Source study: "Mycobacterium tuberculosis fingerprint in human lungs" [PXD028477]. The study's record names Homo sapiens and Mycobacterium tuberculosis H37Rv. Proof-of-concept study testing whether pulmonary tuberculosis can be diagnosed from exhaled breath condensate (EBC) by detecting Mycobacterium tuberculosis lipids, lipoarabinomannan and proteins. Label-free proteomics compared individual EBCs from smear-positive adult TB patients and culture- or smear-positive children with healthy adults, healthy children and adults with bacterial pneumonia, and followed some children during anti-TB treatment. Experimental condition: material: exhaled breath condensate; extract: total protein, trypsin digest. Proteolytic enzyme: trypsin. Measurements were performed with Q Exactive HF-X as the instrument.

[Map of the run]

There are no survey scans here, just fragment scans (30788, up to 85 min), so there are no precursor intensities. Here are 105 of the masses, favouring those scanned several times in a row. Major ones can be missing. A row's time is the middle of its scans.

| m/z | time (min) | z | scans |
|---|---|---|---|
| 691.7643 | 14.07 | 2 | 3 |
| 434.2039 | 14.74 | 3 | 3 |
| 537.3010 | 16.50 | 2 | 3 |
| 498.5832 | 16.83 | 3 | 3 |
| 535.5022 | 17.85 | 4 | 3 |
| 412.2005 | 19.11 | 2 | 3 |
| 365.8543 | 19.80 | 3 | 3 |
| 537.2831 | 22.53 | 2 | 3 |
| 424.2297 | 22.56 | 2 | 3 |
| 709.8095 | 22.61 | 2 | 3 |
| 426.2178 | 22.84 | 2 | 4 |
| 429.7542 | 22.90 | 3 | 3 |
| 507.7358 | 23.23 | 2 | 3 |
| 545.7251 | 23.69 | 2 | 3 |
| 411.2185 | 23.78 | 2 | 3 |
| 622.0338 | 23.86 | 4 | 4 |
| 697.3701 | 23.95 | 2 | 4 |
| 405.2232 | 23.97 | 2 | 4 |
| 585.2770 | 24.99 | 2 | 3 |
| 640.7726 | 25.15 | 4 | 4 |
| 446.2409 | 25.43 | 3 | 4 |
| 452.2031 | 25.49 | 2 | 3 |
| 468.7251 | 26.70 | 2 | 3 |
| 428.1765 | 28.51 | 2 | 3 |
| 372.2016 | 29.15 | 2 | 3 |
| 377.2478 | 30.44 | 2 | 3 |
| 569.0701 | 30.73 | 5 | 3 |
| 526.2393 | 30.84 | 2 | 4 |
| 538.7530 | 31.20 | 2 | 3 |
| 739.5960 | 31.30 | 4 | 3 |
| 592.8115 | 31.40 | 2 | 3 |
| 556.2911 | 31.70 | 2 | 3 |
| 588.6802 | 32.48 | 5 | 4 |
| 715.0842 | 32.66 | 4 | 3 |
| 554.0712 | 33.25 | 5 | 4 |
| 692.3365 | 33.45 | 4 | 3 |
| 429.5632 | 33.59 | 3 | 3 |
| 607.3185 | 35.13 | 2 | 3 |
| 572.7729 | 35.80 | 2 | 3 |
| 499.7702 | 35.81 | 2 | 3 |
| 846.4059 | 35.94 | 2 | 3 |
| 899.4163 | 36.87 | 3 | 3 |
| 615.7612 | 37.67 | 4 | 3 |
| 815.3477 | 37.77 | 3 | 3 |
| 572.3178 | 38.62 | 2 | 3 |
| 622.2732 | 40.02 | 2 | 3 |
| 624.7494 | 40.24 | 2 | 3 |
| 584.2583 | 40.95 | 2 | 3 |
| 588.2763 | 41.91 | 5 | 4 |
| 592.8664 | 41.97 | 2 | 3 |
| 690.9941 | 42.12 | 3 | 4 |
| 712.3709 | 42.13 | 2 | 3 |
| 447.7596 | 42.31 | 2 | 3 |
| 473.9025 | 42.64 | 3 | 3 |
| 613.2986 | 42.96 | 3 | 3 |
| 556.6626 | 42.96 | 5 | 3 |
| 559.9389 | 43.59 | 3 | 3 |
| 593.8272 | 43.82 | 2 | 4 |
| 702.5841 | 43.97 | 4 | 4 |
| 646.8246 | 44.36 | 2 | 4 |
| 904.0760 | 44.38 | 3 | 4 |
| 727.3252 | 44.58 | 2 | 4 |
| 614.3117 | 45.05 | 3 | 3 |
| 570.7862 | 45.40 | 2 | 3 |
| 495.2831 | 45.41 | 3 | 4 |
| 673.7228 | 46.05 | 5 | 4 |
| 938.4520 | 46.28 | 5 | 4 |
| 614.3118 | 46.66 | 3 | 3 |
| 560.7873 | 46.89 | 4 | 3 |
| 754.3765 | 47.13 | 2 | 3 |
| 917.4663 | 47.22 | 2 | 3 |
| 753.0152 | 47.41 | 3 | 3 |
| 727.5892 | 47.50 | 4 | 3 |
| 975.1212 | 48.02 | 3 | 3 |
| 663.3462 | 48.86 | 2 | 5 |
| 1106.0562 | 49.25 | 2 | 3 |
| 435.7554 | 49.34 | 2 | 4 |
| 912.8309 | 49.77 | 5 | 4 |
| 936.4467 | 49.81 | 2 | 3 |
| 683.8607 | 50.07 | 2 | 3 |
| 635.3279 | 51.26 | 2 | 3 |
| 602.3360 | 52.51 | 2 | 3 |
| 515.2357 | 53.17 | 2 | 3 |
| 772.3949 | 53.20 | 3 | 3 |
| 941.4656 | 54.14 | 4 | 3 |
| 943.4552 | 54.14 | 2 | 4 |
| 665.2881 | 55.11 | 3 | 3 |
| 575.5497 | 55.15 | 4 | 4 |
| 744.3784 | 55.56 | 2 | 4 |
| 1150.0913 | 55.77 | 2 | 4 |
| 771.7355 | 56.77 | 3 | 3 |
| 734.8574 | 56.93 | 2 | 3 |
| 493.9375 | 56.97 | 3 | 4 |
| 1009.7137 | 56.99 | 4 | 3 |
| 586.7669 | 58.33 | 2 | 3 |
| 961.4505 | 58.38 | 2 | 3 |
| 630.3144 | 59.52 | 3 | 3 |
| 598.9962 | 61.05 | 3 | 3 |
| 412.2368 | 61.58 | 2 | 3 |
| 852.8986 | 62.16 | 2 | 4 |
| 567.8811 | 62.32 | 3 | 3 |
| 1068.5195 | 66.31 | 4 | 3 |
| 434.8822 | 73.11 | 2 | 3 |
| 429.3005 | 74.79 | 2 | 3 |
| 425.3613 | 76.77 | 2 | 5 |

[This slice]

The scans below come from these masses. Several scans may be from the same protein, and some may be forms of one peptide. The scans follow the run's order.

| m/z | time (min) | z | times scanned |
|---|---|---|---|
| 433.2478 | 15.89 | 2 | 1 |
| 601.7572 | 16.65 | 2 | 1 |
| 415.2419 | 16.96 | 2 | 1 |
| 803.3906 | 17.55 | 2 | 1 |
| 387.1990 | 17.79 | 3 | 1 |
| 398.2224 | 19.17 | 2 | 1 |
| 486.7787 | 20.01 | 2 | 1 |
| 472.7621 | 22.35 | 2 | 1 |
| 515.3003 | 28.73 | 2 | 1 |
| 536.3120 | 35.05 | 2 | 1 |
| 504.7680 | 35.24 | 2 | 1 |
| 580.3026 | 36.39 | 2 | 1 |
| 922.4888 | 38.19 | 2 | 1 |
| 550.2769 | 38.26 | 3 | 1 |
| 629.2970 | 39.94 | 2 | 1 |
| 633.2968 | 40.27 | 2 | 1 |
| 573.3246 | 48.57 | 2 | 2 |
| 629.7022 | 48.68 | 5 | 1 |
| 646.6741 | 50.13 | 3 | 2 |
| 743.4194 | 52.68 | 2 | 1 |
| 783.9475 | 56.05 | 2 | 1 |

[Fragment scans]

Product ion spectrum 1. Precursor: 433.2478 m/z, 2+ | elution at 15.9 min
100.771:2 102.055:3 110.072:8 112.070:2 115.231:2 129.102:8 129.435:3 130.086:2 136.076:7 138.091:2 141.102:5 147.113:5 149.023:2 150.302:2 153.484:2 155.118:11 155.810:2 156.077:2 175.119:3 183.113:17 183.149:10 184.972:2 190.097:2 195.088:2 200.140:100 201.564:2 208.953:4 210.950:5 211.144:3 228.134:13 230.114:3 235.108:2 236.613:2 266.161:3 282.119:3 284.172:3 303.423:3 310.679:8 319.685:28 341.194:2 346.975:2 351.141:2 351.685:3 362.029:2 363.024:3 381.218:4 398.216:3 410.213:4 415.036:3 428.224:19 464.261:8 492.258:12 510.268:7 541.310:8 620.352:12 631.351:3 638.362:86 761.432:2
Possible identities:
1) NLPISGHK (prob. 99%)
Source protein: Filaggrin (FLG, P20930, Homo sapiens)
Interpreted peaks: 110.072 (immonium H) | 129.102 (y1-H2O) | 130.086 (y1-NH3) | 147.113 (y1) | 183.149 (int(LP-CO)) | 195.088 (int(GH)) | 200.140 (a2) | 211.144 (int(LP)) | 228.134 (b2) | 266.161 (y2-H2O) | 282.119 (int(SGH)) | 284.172 (y2) | 310.679 (y6-H2O^2) | 319.685 (y6^2) | 341.194 (y3) | 351.685 (b7-NH3^2) | 410.213 (y4-H2O) | 428.224 (y4) | 492.258 (int(PISGH)) | 541.310 (y5) | 620.352 (y6-H2O) | 638.362 (y6)

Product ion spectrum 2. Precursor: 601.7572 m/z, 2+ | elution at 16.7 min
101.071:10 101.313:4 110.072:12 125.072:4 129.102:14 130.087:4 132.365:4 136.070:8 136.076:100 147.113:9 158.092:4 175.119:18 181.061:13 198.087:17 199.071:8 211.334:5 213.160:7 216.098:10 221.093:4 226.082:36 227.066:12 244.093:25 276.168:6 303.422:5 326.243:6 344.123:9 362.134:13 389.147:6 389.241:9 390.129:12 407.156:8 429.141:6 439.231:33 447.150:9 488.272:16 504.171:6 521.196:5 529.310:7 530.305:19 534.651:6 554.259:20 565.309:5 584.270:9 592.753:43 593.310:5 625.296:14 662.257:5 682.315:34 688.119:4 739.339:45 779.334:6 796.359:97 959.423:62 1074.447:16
Possible identities:
1) QDYGGGADYTR (prob. 99%)
Source protein: FHA domain-containing protein FhaA (fhaA, P71590, Mycobacterium tuberculosis)
Interpreted peaks: 101.071 (a1) | 136.076 (immonium Y) | 158.092 (y1-NH3) | 175.119 (y1) | 216.098 (a2) | 221.093 (int(YG)) | 226.082 (b2-H2O) | 227.066 (b2-NH3) | 244.093 (b2) | 276.168 (y2) | 389.147 (b3-H2O) | 390.129 (b3-NH3) | 407.156 (b3) | 439.231 (y3) | 447.150 (b4-NH3) | 504.171 (b5-NH3) | 521.196 (b5) | 554.259 (y4) | 592.753 (prec-H2O^2) | 625.296 (y5) | 682.315 (y6) | 739.339 (y7) | 779.334 (y8-NH3) | 796.359 (y8) | 959.423 (y9) | 1074.447 (y10)

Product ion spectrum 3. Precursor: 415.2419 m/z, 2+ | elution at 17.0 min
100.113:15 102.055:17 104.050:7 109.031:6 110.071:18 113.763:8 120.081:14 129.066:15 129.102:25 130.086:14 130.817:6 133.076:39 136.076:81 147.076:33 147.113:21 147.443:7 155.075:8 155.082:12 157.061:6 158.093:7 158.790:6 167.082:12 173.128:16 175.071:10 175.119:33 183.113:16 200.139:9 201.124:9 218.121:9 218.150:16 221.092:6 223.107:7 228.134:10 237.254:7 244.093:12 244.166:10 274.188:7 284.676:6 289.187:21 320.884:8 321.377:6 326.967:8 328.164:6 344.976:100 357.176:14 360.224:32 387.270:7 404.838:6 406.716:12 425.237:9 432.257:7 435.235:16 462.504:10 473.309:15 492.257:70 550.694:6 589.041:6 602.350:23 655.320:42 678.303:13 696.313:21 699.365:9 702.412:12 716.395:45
Possible identities:
1) INEIAAAK (prob. 99%)
Source protein: Conserved protein (Rv3075c, I6YF40, Mycobacterium tuberculosis)
Interpreted peaks: 102.055 (immonium E) | 129.102 (y1-H2O) | 130.086 (y1-NH3) | 147.113 (y1) | 200.139 (a2) | 201.124 (y2-NH3) | 218.150 (y2) | 228.134 (b2) | 289.187 (y3) | 357.176 (b3) | 360.224 (y4) | 473.309 (y5) | 602.350 (y6) | 699.365 (y7-NH3) | 716.395 (y7)

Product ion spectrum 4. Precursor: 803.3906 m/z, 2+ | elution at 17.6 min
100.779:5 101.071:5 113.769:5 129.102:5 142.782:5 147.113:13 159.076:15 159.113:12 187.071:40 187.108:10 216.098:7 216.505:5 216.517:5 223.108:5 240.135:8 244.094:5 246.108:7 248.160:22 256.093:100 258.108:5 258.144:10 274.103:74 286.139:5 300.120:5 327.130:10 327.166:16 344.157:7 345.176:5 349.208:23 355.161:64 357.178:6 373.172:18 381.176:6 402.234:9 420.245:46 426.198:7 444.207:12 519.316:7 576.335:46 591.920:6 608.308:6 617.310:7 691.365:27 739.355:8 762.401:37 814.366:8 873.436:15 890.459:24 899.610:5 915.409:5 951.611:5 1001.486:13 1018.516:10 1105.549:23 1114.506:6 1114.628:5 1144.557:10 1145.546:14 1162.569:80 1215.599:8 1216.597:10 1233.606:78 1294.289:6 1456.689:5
Possible identities:
1) DASVAGSQQADGVATTK (prob. 99%)
Source protein: Lipoprotein LprA (lprA, P9WK55, Mycobacterium tuberculosis)
Interpreted peaks: 101.071 (immonium Q) | 129.102 (y1-H2O) | 147.113 (y1) | 159.076 (a2) | 159.113 (int(SV-CO)) | 187.071 (b2) | 187.108 (int(SV)) | 216.098 (int(SQ)) | 240.135 (int(ASV-H2O)) | 244.094 (int(ADG)) | 246.108 (a3) | 248.160 (y2) | 256.093 (b3-H2O) | 258.144 (int(ASV)) | 274.103 (b3) | 344.157 (int(SQQ)) | 345.176 (a4) | 349.208 (y3) | 355.161 (b4-H2O) | 373.172 (b4) | 402.234 (y4-H2O) | 420.245 (y4) | 426.198 (b5-H2O) | 444.207 (b5) | 519.316 (y5) | 576.335 (y6) | 608.308 (y13-H2O^2) | 617.310 (y13^2) | 691.365 (y7) | 762.401 (y8) | 873.436 (y9-NH3) | 890.459 (y9) | 915.409 (b10) | 1001.486 (y10-NH3) | 1018.516 (y10) | 1105.549 (y11) | 1144.557 (y12-H2O) | 1145.546 (y12-NH3) | 1162.569 (y12) | 1215.599 (y13-H2O) | 1216.597 (y13-H2O iso1) | 1233.606 (y13)

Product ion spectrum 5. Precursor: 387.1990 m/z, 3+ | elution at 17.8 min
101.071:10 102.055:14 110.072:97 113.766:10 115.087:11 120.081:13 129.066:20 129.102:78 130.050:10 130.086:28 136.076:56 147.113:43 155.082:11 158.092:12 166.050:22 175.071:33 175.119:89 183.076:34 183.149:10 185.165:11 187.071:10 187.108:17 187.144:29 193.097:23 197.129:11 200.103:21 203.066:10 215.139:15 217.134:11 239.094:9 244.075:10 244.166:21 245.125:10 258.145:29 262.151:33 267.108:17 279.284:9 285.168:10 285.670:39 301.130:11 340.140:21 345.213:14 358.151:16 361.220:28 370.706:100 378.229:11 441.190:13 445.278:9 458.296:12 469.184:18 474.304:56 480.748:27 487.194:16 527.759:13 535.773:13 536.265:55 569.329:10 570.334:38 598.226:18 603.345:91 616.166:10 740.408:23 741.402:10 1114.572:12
Possible identities:
1) AQGYHELVSR (prob. 99%)
Source protein: Probable conserved membrane protein (Rv3888c, O05456, Mycobacterium tuberculosis)
Interpreted peaks: 101.071 (immonium Q) | 102.055 (immonium E) | 110.072 (immonium H) | 136.076 (immonium Y) | 158.092 (y1-NH3) | 175.119 (y1) | 183.076 (b2-NH3) | 187.108 (int(VS)) | 200.103 (b2) | 245.125 (y2-NH3) | 262.151 (y2) | 267.108 (int(HE)) | 301.130 (int(YH)) | 358.151 (int(GYH)) | 361.220 (y3) | 370.706 (y6^2) | 474.304 (y4) | 480.748 (y8^2) | 487.194 (int(GYHE)) | 535.773 (y9-H2O^2) | 536.265 (y9-NH3^2) | 603.345 (y5) | 740.408 (y6)

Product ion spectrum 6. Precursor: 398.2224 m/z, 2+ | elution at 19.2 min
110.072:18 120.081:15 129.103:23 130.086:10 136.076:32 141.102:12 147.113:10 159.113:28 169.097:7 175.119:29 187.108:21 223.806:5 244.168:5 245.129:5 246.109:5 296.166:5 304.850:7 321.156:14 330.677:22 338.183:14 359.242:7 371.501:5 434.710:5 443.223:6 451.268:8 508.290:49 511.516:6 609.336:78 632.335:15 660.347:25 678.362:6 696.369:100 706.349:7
Possible identities:
1) VSTGLYR (prob. 99%)
Source protein: NAD-specific glutamate dehydrogenase (gdh, O53203, Mycobacterium tuberculosis)
Interpreted peaks: 136.076 (immonium Y) | 159.113 (a2) | 169.097 (b2-H2O) | 175.119 (y1) | 187.108 (b2) | 246.109 (int(STG)) | 296.166 (y5-H2O^2) | 321.156 (y2-NH3) | 338.183 (y2) | 451.268 (y3) | 508.290 (y4) | 609.336 (y5) | 678.362 (y6-H2O) | 696.369 (y6)

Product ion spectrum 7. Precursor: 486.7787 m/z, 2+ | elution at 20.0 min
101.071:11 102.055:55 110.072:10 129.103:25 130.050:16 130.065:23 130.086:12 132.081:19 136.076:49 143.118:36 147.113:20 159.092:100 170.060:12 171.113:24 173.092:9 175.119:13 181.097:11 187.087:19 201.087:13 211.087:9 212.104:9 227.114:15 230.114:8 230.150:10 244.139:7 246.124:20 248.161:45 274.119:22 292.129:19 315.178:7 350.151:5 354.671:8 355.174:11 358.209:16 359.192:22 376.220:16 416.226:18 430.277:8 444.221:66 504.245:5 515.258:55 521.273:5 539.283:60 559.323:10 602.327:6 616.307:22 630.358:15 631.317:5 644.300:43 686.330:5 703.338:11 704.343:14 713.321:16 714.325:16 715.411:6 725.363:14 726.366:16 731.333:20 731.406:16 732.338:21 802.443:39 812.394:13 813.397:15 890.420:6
Possible identities:
1) AVATAEAIAR (prob. 90%)
Source protein: Uncharacterized protein Rv1488 (Rv1488, P9WPR9, Mycobacterium tuberculosis)
Interpreted peaks: 102.055 (immonium E) | 143.118 (a2) | 171.113 (b2) | 175.119 (y1) | 430.277 (y4) | 559.323 (y5) | 630.358 (y6) | 731.406 (y7) | 802.443 (y8)
Further peaks fit a co-eluting peptide: SRAEAESWYQTK, 3+, precursor 485.90. Ions: 147.113 (y1) | 244.139 (b2) | 248.161 (y2) | 315.178 (b3) | 376.220 (y3) | 444.221 (b4) | 515.258 (b5) | 539.283 (y4) | 644.300 (b6) | 725.363 (y5) | 731.333 (b7) | 812.394 (y6)

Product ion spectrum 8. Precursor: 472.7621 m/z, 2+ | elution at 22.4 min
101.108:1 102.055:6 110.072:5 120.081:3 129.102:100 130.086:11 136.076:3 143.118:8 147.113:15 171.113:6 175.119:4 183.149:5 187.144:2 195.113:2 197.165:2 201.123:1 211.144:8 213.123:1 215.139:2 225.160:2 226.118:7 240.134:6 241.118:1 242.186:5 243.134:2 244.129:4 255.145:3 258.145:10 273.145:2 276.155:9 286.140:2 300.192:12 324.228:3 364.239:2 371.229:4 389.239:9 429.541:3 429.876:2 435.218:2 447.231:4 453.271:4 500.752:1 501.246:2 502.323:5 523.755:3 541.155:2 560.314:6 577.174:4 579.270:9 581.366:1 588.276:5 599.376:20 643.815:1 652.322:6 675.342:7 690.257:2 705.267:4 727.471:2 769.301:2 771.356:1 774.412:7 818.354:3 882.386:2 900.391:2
Possible identities:
1) AVVDLGSQR (prob. 90%)
Source protein: NAD-specific glutamate dehydrogenase (gdh, O53203, Mycobacterium tuberculosis)
Interpreted peaks: 143.118 (a2) | 171.113 (b2) | 175.119 (y1) | 242.186 (a3) | 447.231 (y4) | 560.314 (y5) | 675.342 (y6) | 774.412 (y7)

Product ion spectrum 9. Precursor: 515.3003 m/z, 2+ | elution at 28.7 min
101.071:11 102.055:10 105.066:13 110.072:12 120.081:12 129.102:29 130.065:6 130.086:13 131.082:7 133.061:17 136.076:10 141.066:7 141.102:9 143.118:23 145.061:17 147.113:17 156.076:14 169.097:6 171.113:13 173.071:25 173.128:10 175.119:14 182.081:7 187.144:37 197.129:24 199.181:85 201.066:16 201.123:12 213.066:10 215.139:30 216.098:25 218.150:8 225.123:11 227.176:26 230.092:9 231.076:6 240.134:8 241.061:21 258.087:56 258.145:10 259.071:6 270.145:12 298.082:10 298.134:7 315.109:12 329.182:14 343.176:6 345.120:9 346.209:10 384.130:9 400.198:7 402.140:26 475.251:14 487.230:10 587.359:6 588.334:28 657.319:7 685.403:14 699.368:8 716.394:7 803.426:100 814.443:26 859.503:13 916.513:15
Possible identities:
1) LLSQLEQAK (prob. 99%)
Source protein: PspA protein (pspA, P9WHP5, Mycobacterium tuberculosis)
Interpreted peaks: 101.071 (immonium Q) | 102.055 (immonium E) | 129.102 (y1-H2O) | 130.086 (y1-NH3) | 147.113 (y1) | 199.181 (a2) | 201.123 (y2-NH3) | 218.150 (y2) | 227.176 (b2) | 329.182 (y3-NH3) | 346.209 (y3) | 475.251 (y4) | 588.334 (y5) | 699.368 (y6-NH3) | 716.394 (y6) | 803.426 (y7) | 916.513 (y8)

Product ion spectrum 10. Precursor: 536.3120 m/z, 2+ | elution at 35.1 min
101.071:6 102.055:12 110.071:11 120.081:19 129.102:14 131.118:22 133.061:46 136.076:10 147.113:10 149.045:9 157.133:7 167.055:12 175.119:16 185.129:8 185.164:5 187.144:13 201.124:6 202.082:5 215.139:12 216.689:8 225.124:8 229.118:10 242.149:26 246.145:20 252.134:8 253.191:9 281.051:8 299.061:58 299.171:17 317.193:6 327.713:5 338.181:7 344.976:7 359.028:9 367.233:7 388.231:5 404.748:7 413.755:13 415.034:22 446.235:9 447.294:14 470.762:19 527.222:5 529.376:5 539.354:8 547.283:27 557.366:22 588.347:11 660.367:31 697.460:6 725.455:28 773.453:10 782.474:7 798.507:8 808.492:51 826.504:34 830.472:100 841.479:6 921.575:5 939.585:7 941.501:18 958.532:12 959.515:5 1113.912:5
Possible identities:
1) IQGLLTEAAR (prob. 99%)
Source protein: NAD-specific glutamate dehydrogenase (gdh, O53203, Mycobacterium tuberculosis)
Interpreted peaks: 101.071 (immonium Q) | 102.055 (immonium E) | 175.119 (y1) | 225.124 (b2-NH3) | 242.149 (b2) | 299.171 (b3) | 317.193 (y3) | 446.235 (y4) | 470.762 (y9-H2O^2) | 547.283 (y5) | 660.367 (y6) | 773.453 (y7) | 830.472 (y8) | 941.501 (y9-NH3) | 958.532 (y9)

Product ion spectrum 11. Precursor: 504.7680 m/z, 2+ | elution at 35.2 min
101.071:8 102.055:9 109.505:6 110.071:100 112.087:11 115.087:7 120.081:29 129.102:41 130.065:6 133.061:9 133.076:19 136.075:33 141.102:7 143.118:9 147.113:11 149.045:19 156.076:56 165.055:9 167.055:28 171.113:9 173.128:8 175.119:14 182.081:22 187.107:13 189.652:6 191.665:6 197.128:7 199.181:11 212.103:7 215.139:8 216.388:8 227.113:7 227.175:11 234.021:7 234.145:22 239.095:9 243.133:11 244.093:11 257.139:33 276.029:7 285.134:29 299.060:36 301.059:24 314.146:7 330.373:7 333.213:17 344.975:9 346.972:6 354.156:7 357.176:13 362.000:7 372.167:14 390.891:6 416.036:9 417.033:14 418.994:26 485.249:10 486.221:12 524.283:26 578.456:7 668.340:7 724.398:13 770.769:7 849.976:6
Possible identities:
1) HFSIPLSAH (prob. 99%)
Source protein: Conserved protein (Rv0580c, O53777, Mycobacterium tuberculosis)
Interpreted peaks: 110.071 (immonium H) | 120.081 (immonium F) | 156.076 (y1) | 227.113 (y2) | 243.133 (b4^2) | 257.139 (a2) | 285.134 (b2) | 314.146 (y3) | 354.156 (b3-H2O) | 372.167 (b3) | 485.249 (b4) | 524.283 (y5) | 724.398 (y7)

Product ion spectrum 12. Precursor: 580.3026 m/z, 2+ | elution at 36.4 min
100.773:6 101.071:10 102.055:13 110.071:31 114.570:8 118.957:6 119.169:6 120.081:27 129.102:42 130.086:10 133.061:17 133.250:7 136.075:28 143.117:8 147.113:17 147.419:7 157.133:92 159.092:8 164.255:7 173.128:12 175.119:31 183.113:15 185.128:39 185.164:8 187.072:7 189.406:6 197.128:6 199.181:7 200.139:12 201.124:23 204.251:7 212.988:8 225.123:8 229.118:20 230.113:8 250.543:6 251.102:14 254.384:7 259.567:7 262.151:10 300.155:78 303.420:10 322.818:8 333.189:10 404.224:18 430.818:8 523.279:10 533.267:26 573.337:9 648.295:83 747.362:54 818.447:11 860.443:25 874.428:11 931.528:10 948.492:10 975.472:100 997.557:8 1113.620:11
Possible identities:
1) AIDLVDEAASR (prob. 99%)
Source protein: Chaperone protein ClpB (clpB, P9WPD1, Mycobacterium tuberculosis)
Interpreted peaks: 102.055 (immonium E) | 157.133 (a2) | 175.119 (y1) | 185.128 (b2) | 201.124 (int(ID-CO)) | 229.118 (int(ID)) | 230.113 (int(AAS)) | 262.151 (y2) | 300.155 (b3) | 333.189 (y3) | 404.224 (y4) | 533.267 (y5) | 648.295 (y6) | 747.362 (y7) | 860.443 (y8) | 975.472 (y9)

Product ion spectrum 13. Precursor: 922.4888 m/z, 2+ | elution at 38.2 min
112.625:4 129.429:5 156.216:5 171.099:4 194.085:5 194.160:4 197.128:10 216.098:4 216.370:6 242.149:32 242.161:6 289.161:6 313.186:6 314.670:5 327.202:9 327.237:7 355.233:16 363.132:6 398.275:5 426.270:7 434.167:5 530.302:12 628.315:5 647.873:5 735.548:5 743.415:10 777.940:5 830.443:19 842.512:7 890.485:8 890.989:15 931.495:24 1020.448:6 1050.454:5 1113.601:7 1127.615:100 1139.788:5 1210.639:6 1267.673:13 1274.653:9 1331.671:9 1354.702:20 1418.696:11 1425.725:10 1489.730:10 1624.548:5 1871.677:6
Possible identities:
1) AAVLASGM(ox)PVTSGGVQLNR (prob. 99%)
Source protein: Putative acyltransferase Rv0859 (fadA, O53871, Mycobacterium tuberculosis)
Interpreted peaks: 197.128 (int(PV)) | 216.098 (int(ASG)) | 242.149 (b3) | 289.161 (y2) | 327.237 (a4) | 355.233 (b4) | 363.132 (int(ASGM(ox))) | 398.275 (a5) | 426.270 (b5) | 530.302 (y4) | 743.415 (y7) | 830.443 (y8) | 890.485 (prec-CH4SO^2) | 890.989 (prec-CH4SO^2 iso1) | 931.495 (y9) | 1127.615 (y11) | 1267.673 (y13-CH4SO) | 1274.653 (y12) | 1331.671 (y13) | 1354.702 (y14-CH4SO) | 1418.696 (y14) | 1489.730 (y15)

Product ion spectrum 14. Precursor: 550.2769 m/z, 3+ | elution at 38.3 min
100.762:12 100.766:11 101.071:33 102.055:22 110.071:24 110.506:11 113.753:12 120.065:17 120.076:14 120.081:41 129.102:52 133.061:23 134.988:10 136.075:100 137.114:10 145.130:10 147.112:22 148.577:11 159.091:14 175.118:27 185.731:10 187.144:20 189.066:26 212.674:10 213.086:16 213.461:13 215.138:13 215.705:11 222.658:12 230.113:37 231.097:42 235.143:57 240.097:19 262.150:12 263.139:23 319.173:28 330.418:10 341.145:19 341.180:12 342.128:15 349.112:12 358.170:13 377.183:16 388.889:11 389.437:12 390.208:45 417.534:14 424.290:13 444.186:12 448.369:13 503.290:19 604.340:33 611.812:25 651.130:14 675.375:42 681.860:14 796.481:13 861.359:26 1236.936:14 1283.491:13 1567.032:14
Possible identities:
1) ITGNSSADDIATLAGSR (prob. 99%)
Source protein: Lipoprotein LprA (lprA, P9WK55, Mycobacterium tuberculosis)
Interpreted peaks: 175.118 (y1) | 187.144 (a2) | 215.138 (b2) | 262.150 (y2) | 319.173 (y3) | 390.208 (y4) | 503.290 (y5) | 604.340 (y6) | 675.375 (y7) | 861.359 (b9)

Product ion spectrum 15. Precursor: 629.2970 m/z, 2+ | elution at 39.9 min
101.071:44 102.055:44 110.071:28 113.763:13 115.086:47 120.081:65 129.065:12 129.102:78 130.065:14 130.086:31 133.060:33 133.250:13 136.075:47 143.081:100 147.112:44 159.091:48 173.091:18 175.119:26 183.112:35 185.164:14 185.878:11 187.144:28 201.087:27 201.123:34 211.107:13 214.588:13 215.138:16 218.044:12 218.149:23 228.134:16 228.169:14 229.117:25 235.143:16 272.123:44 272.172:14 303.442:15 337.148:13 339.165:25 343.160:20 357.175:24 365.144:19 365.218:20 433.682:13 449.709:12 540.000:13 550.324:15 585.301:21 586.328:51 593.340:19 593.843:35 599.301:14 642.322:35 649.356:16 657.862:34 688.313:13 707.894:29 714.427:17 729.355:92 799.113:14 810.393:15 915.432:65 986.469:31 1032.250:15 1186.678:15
Possible identities:
1) AAEAWSGGYFAK (prob. 99%)
Source protein: Putative acyltransferase Rv0859 (fadA, O53871, Mycobacterium tuberculosis)
Interpreted peaks: 102.055 (immonium E) | 115.086 (a2) | 120.081 (immonium F) | 129.102 (y1-H2O) | 130.086 (y1-NH3) | 136.075 (immonium Y) | 143.081 (b2) | 147.112 (y1) | 159.091 (immonium W) | 173.091 (int(AE-CO)) | 201.087 (int(AE)) | 201.123 (y2-NH3) | 218.149 (y2) | 272.123 (b3) | 343.160 (b4) | 365.144 (int(SGGY)) | 365.218 (y3) | 449.709 (y8-NH3^2) | 585.301 (y5) | 642.322 (y6) | 729.355 (y7) | 915.432 (y8) | 986.469 (y9)

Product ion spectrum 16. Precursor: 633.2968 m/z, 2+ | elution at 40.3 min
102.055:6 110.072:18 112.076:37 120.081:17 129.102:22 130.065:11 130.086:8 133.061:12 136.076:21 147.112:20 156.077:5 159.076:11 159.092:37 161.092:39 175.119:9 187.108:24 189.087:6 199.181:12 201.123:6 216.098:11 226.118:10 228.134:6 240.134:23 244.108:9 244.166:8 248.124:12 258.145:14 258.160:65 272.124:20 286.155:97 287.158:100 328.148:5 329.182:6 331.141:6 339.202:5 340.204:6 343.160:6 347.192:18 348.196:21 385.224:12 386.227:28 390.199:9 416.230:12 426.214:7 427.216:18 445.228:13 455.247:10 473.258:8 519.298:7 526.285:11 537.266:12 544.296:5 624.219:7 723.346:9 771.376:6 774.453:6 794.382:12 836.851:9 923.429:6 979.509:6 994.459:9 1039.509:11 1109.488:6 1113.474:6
Possible identities:
1) RDAEAWFNEK (prob. 98%)
Interpreted peaks: 102.055 (immonium E) | 120.081 (immonium F) | 129.102 (y1-H2O) | 130.086 (y1-NH3) | 147.112 (y1) | 159.092 (immonium W) | 258.145 (y2-H2O) | 390.199 (y3) | 537.266 (y4) | 723.346 (y5) | 794.382 (y6) | 923.429 (y7) | 994.459 (y8) | 1109.488 (y9)

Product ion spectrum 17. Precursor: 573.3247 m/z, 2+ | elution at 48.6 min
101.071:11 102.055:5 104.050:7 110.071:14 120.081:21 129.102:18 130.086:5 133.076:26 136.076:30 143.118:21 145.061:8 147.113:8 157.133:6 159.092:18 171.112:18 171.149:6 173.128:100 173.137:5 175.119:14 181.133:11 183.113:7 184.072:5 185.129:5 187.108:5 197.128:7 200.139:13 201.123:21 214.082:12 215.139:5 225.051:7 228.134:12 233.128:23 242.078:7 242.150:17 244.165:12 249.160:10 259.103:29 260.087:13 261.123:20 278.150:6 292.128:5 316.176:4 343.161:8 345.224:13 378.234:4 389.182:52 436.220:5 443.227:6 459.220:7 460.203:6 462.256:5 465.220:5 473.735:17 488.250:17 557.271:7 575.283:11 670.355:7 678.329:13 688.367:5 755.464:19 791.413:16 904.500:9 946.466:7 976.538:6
Possible identities:
1) GLALLTDTVDK (prob. 90%)
Source protein: Uncharacterized protein Rv1708 (Rv1708, P9WLT1, Mycobacterium tuberculosis)
Interpreted peaks: 129.102 (y1-H2O) | 130.086 (y1-NH3) | 143.118 (a2) | 147.113 (y1) | 171.112 (b2) | 242.150 (b3) | 462.256 (y4) | 678.329 (y6) | 791.413 (y7) | 904.500 (y8)

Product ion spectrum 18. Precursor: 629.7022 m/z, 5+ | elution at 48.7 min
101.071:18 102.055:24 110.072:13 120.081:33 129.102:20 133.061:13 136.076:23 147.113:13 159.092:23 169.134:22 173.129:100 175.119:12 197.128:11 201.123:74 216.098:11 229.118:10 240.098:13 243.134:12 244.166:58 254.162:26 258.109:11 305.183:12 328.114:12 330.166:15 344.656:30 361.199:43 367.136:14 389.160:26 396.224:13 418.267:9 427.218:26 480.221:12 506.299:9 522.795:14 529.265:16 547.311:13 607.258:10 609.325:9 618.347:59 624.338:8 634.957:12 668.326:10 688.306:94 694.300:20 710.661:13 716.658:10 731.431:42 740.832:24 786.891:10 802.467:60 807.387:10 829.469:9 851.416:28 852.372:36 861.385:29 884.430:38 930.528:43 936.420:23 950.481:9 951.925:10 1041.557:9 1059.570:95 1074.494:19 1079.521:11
Possible identities:
1) DNHIQETPVHHGDPGSPTIDLPVPDDWR (prob. 90%)
Source protein: Lipoprotein LpqN (lpqN, O53780, Mycobacterium tuberculosis)
Interpreted peaks: 101.071 (immonium Q) | 102.055 (immonium E) | 110.072 (immonium H) | 159.092 (immonium W) | 175.119 (y1) | 328.114 (int(PDD)) | 344.656 (y5^2) | 361.199 (y2) | 367.136 (b3) | 427.218 (int(ETPV)) | 480.221 (b4) | 688.306 (y5) | 716.658 (b20^3) | 740.832 (b13^2) | 852.372 (b16-H2O^2) | 861.385 (b16^2) | 884.430 (y7) | 951.925 (b18-NH3^2) | 1074.494 (b20^2)
Further peaks fit a co-eluting peptide: TVEQAIAELSAK, 2+, precursor 630.35. Ions: 147.113 (y1) | 201.123 (b2) | 305.183 (y3) | 330.166 (b3) | 418.267 (y4) | 529.265 (b5) | 547.311 (y5) | 618.347 (y6) | 731.431 (y7) | 802.467 (y8) | 930.528 (y9) | 1059.570 (y10)

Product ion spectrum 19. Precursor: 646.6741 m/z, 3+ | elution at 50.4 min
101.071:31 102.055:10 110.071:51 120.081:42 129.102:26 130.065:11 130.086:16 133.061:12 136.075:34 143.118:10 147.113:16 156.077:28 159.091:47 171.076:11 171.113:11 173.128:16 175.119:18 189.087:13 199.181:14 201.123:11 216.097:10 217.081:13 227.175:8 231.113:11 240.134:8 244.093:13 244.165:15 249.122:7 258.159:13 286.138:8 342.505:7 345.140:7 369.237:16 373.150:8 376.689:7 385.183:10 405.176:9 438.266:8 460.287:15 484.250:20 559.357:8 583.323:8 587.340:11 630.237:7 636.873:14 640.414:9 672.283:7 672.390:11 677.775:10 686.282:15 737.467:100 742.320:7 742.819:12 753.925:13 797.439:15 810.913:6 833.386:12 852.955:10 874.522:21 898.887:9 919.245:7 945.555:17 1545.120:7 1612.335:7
Possible identities:
1) TDQSYAVDIAHPPAALLR (prob. 99%)
Source protein: Conserved protein (Rv0580c, O53777, Mycobacterium tuberculosis)
Interpreted peaks: 101.071 (immonium Q) | 110.071 (immonium H) | 136.075 (immonium Y) | 175.119 (y1) | 189.087 (a2) | 217.081 (b2) | 240.134 (int(PAA)) | 286.138 (int(AVD)) | 345.140 (b3) | 369.237 (y7^2) | 587.340 (y11^2) | 636.873 (y12^2) | 640.414 (y6) | 672.390 (y13^2) | 737.467 (y7) | 753.925 (y14^2) | 797.439 (y15^2) | 852.955 (y16-NH3^2) | 874.522 (y8) | 945.555 (y9)

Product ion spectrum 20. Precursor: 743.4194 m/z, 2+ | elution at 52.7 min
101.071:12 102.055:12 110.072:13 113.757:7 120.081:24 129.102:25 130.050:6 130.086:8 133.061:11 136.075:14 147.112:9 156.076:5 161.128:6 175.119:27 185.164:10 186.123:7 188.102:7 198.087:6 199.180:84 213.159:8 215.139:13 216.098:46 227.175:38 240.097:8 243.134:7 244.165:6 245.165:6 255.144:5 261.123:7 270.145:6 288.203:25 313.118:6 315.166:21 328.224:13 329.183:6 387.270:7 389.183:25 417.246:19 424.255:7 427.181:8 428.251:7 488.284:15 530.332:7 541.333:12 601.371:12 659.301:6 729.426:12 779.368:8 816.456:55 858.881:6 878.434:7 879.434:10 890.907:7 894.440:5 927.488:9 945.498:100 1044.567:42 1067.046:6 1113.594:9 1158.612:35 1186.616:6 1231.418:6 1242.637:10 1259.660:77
Possible identities:
1) LITNVESQLAEIR (prob. 99%)
Source protein: Keratin, type I cuticular Ha1 (KRT31, Q15323, Homo sapiens) (or a close relative)
Interpreted peaks: 101.071 (immonium Q) | 102.055 (immonium E) | 175.119 (y1) | 188.102 (int(TN-CO)) | 198.087 (int(TN-H2O)) | 199.180 (a2) | 215.139 (int(IT)) | 216.098 (int(TN)) | 227.175 (b2) | 243.134 (int(EI)) | 288.203 (y2) | 315.166 (int(TNV)) | 328.224 (b3) | 329.183 (int(ITN)) | 417.246 (y3) | 424.255 (b4-H2O) | 428.251 (int(ITNV)) | 488.284 (y4) | 541.333 (b5) | 601.371 (y5) | 729.426 (y6) | 816.456 (y7) | 927.488 (y8-H2O) | 945.498 (y8) | 1044.567 (y9) | 1158.612 (y10) | 1242.637 (y11-NH3) | 1259.660 (y11)

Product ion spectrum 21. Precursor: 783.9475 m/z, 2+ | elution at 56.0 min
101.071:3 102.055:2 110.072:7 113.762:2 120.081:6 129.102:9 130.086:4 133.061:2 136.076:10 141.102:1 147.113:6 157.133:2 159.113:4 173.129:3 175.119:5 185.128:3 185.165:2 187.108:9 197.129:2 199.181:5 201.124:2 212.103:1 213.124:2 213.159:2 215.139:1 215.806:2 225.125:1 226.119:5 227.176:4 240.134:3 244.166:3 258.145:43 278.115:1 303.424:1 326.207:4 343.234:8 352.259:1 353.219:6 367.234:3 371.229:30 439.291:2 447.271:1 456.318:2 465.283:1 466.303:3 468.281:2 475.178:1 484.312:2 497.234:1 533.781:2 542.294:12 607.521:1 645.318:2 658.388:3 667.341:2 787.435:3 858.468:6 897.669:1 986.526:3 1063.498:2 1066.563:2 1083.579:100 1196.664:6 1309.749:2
Possible identities:
1) SVALIPQAEAAVIER (prob. 99%)
Source protein: Uncharacterized protein Rv1488 (Rv1488, P9WPR9, Mycobacterium tuberculosis)
Interpreted peaks: 101.071 (immonium Q) | 102.055 (immonium E) | 157.133 (int(AL-CO)) | 159.113 (a2) | 175.119 (y1) | 185.128 (int(AL)) | 185.165 (int(VI-CO)) | 187.108 (b2) | 199.181 (int(LI-CO)) | 213.159 (int(VI)) | 226.119 (int(PQ)) | 227.176 (int(LI)) | 240.134 (b3-H2O) | 258.145 (b3) | 343.234 (a4) | 353.219 (b4-H2O) | 371.229 (b4) | 456.318 (a5) | 466.303 (b5-H2O) | 484.312 (b5) | 497.234 (int(PQAEA)) | 533.781 (y10-NH3^2) | 542.294 (y10^2) | 658.388 (y6) | 787.435 (y7) | 858.468 (y8) | 986.526 (y9) | 1066.563 (y10-NH3) | 1083.579 (y10) | 1196.664 (y11) | 1309.749 (y12)

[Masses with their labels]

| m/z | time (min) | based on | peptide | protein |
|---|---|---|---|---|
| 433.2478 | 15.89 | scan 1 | NLPISGHK | FLG |
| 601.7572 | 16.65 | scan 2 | QDYGGGADYTR | fhaA |
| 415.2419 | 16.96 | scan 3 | INEIAAAK | Conserved protein (I6YF40) |
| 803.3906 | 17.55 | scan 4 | DASVAGSQQADGVATTK | lprA |
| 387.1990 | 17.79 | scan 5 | AQGYHELVSR | Probable conserved membrane protein (O05456) |
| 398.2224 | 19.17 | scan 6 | VSTGLYR | gdh |
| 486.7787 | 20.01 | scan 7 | AVATAEAIAR | Rv1488 |
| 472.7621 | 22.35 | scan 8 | AVVDLGSQR | gdh |
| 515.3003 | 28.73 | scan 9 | LLSQLEQAK | pspA |
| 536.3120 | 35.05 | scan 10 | IQGLLTEAAR | gdh |
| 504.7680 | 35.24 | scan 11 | HFSIPLSAH | Conserved protein (O53777) |
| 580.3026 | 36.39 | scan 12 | AIDLVDEAASR | clpB |
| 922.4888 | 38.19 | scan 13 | AAVLASGM(ox)PVTSGGVQLNR | fadA |
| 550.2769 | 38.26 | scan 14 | ITGNSSADDIATLAGSR | lprA |
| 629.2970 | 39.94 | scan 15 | AAEAWSGGYFAK | fadA |
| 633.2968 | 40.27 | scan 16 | RDAEAWFNEK | - |
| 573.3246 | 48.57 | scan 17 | GLALLTDTVDK | Rv1708 |
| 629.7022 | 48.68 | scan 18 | DNHIQETPVHHGDPGSPTIDLPVPDDWR | lpqN |
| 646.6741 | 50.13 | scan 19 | TDQSYAVDIAHPPAALLR | Conserved protein (O53777) |
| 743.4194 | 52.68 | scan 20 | LITNVESQLAEIR | KRT31 (or a close relative) |
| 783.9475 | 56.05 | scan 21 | SVALIPQAEAAVIER | Rv1488 |

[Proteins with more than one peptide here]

- Scans 4 and 14: 2 peptides of Lipoprotein LprA (lprA, P9WK55, Mycobacterium tuberculosis). These scans cover residues 158-191 of its 244 residues.
- Scans 6, 8 and 10: 3 peptides of NAD-specific glutamate dehydrogenase (gdh, O53203, Mycobacterium tuberculosis). These scans cover residues 379-387, 479-488 and 1480-1486 of its 1624 residues.
- Scans 7 and 21: 2 peptides of Uncharacterized protein Rv1488 (Rv1488, P9WPR9, Mycobacterium tuberculosis). These scans cover residues 25-39 and 357-366 of its 381 residues.
- Scans 11 and 19: 2 peptides of Conserved protein (Rv0580c, O53777, Mycobacterium tuberculosis). These scans cover residues 2-19 and 54-62 of its 163 residues.
- Scans 13 and 15: 2 peptides of Putative acyltransferase Rv0859 (fadA, O53871, Mycobacterium tuberculosis). These scans cover residues 72-90 and 178-189 of its 403 residues.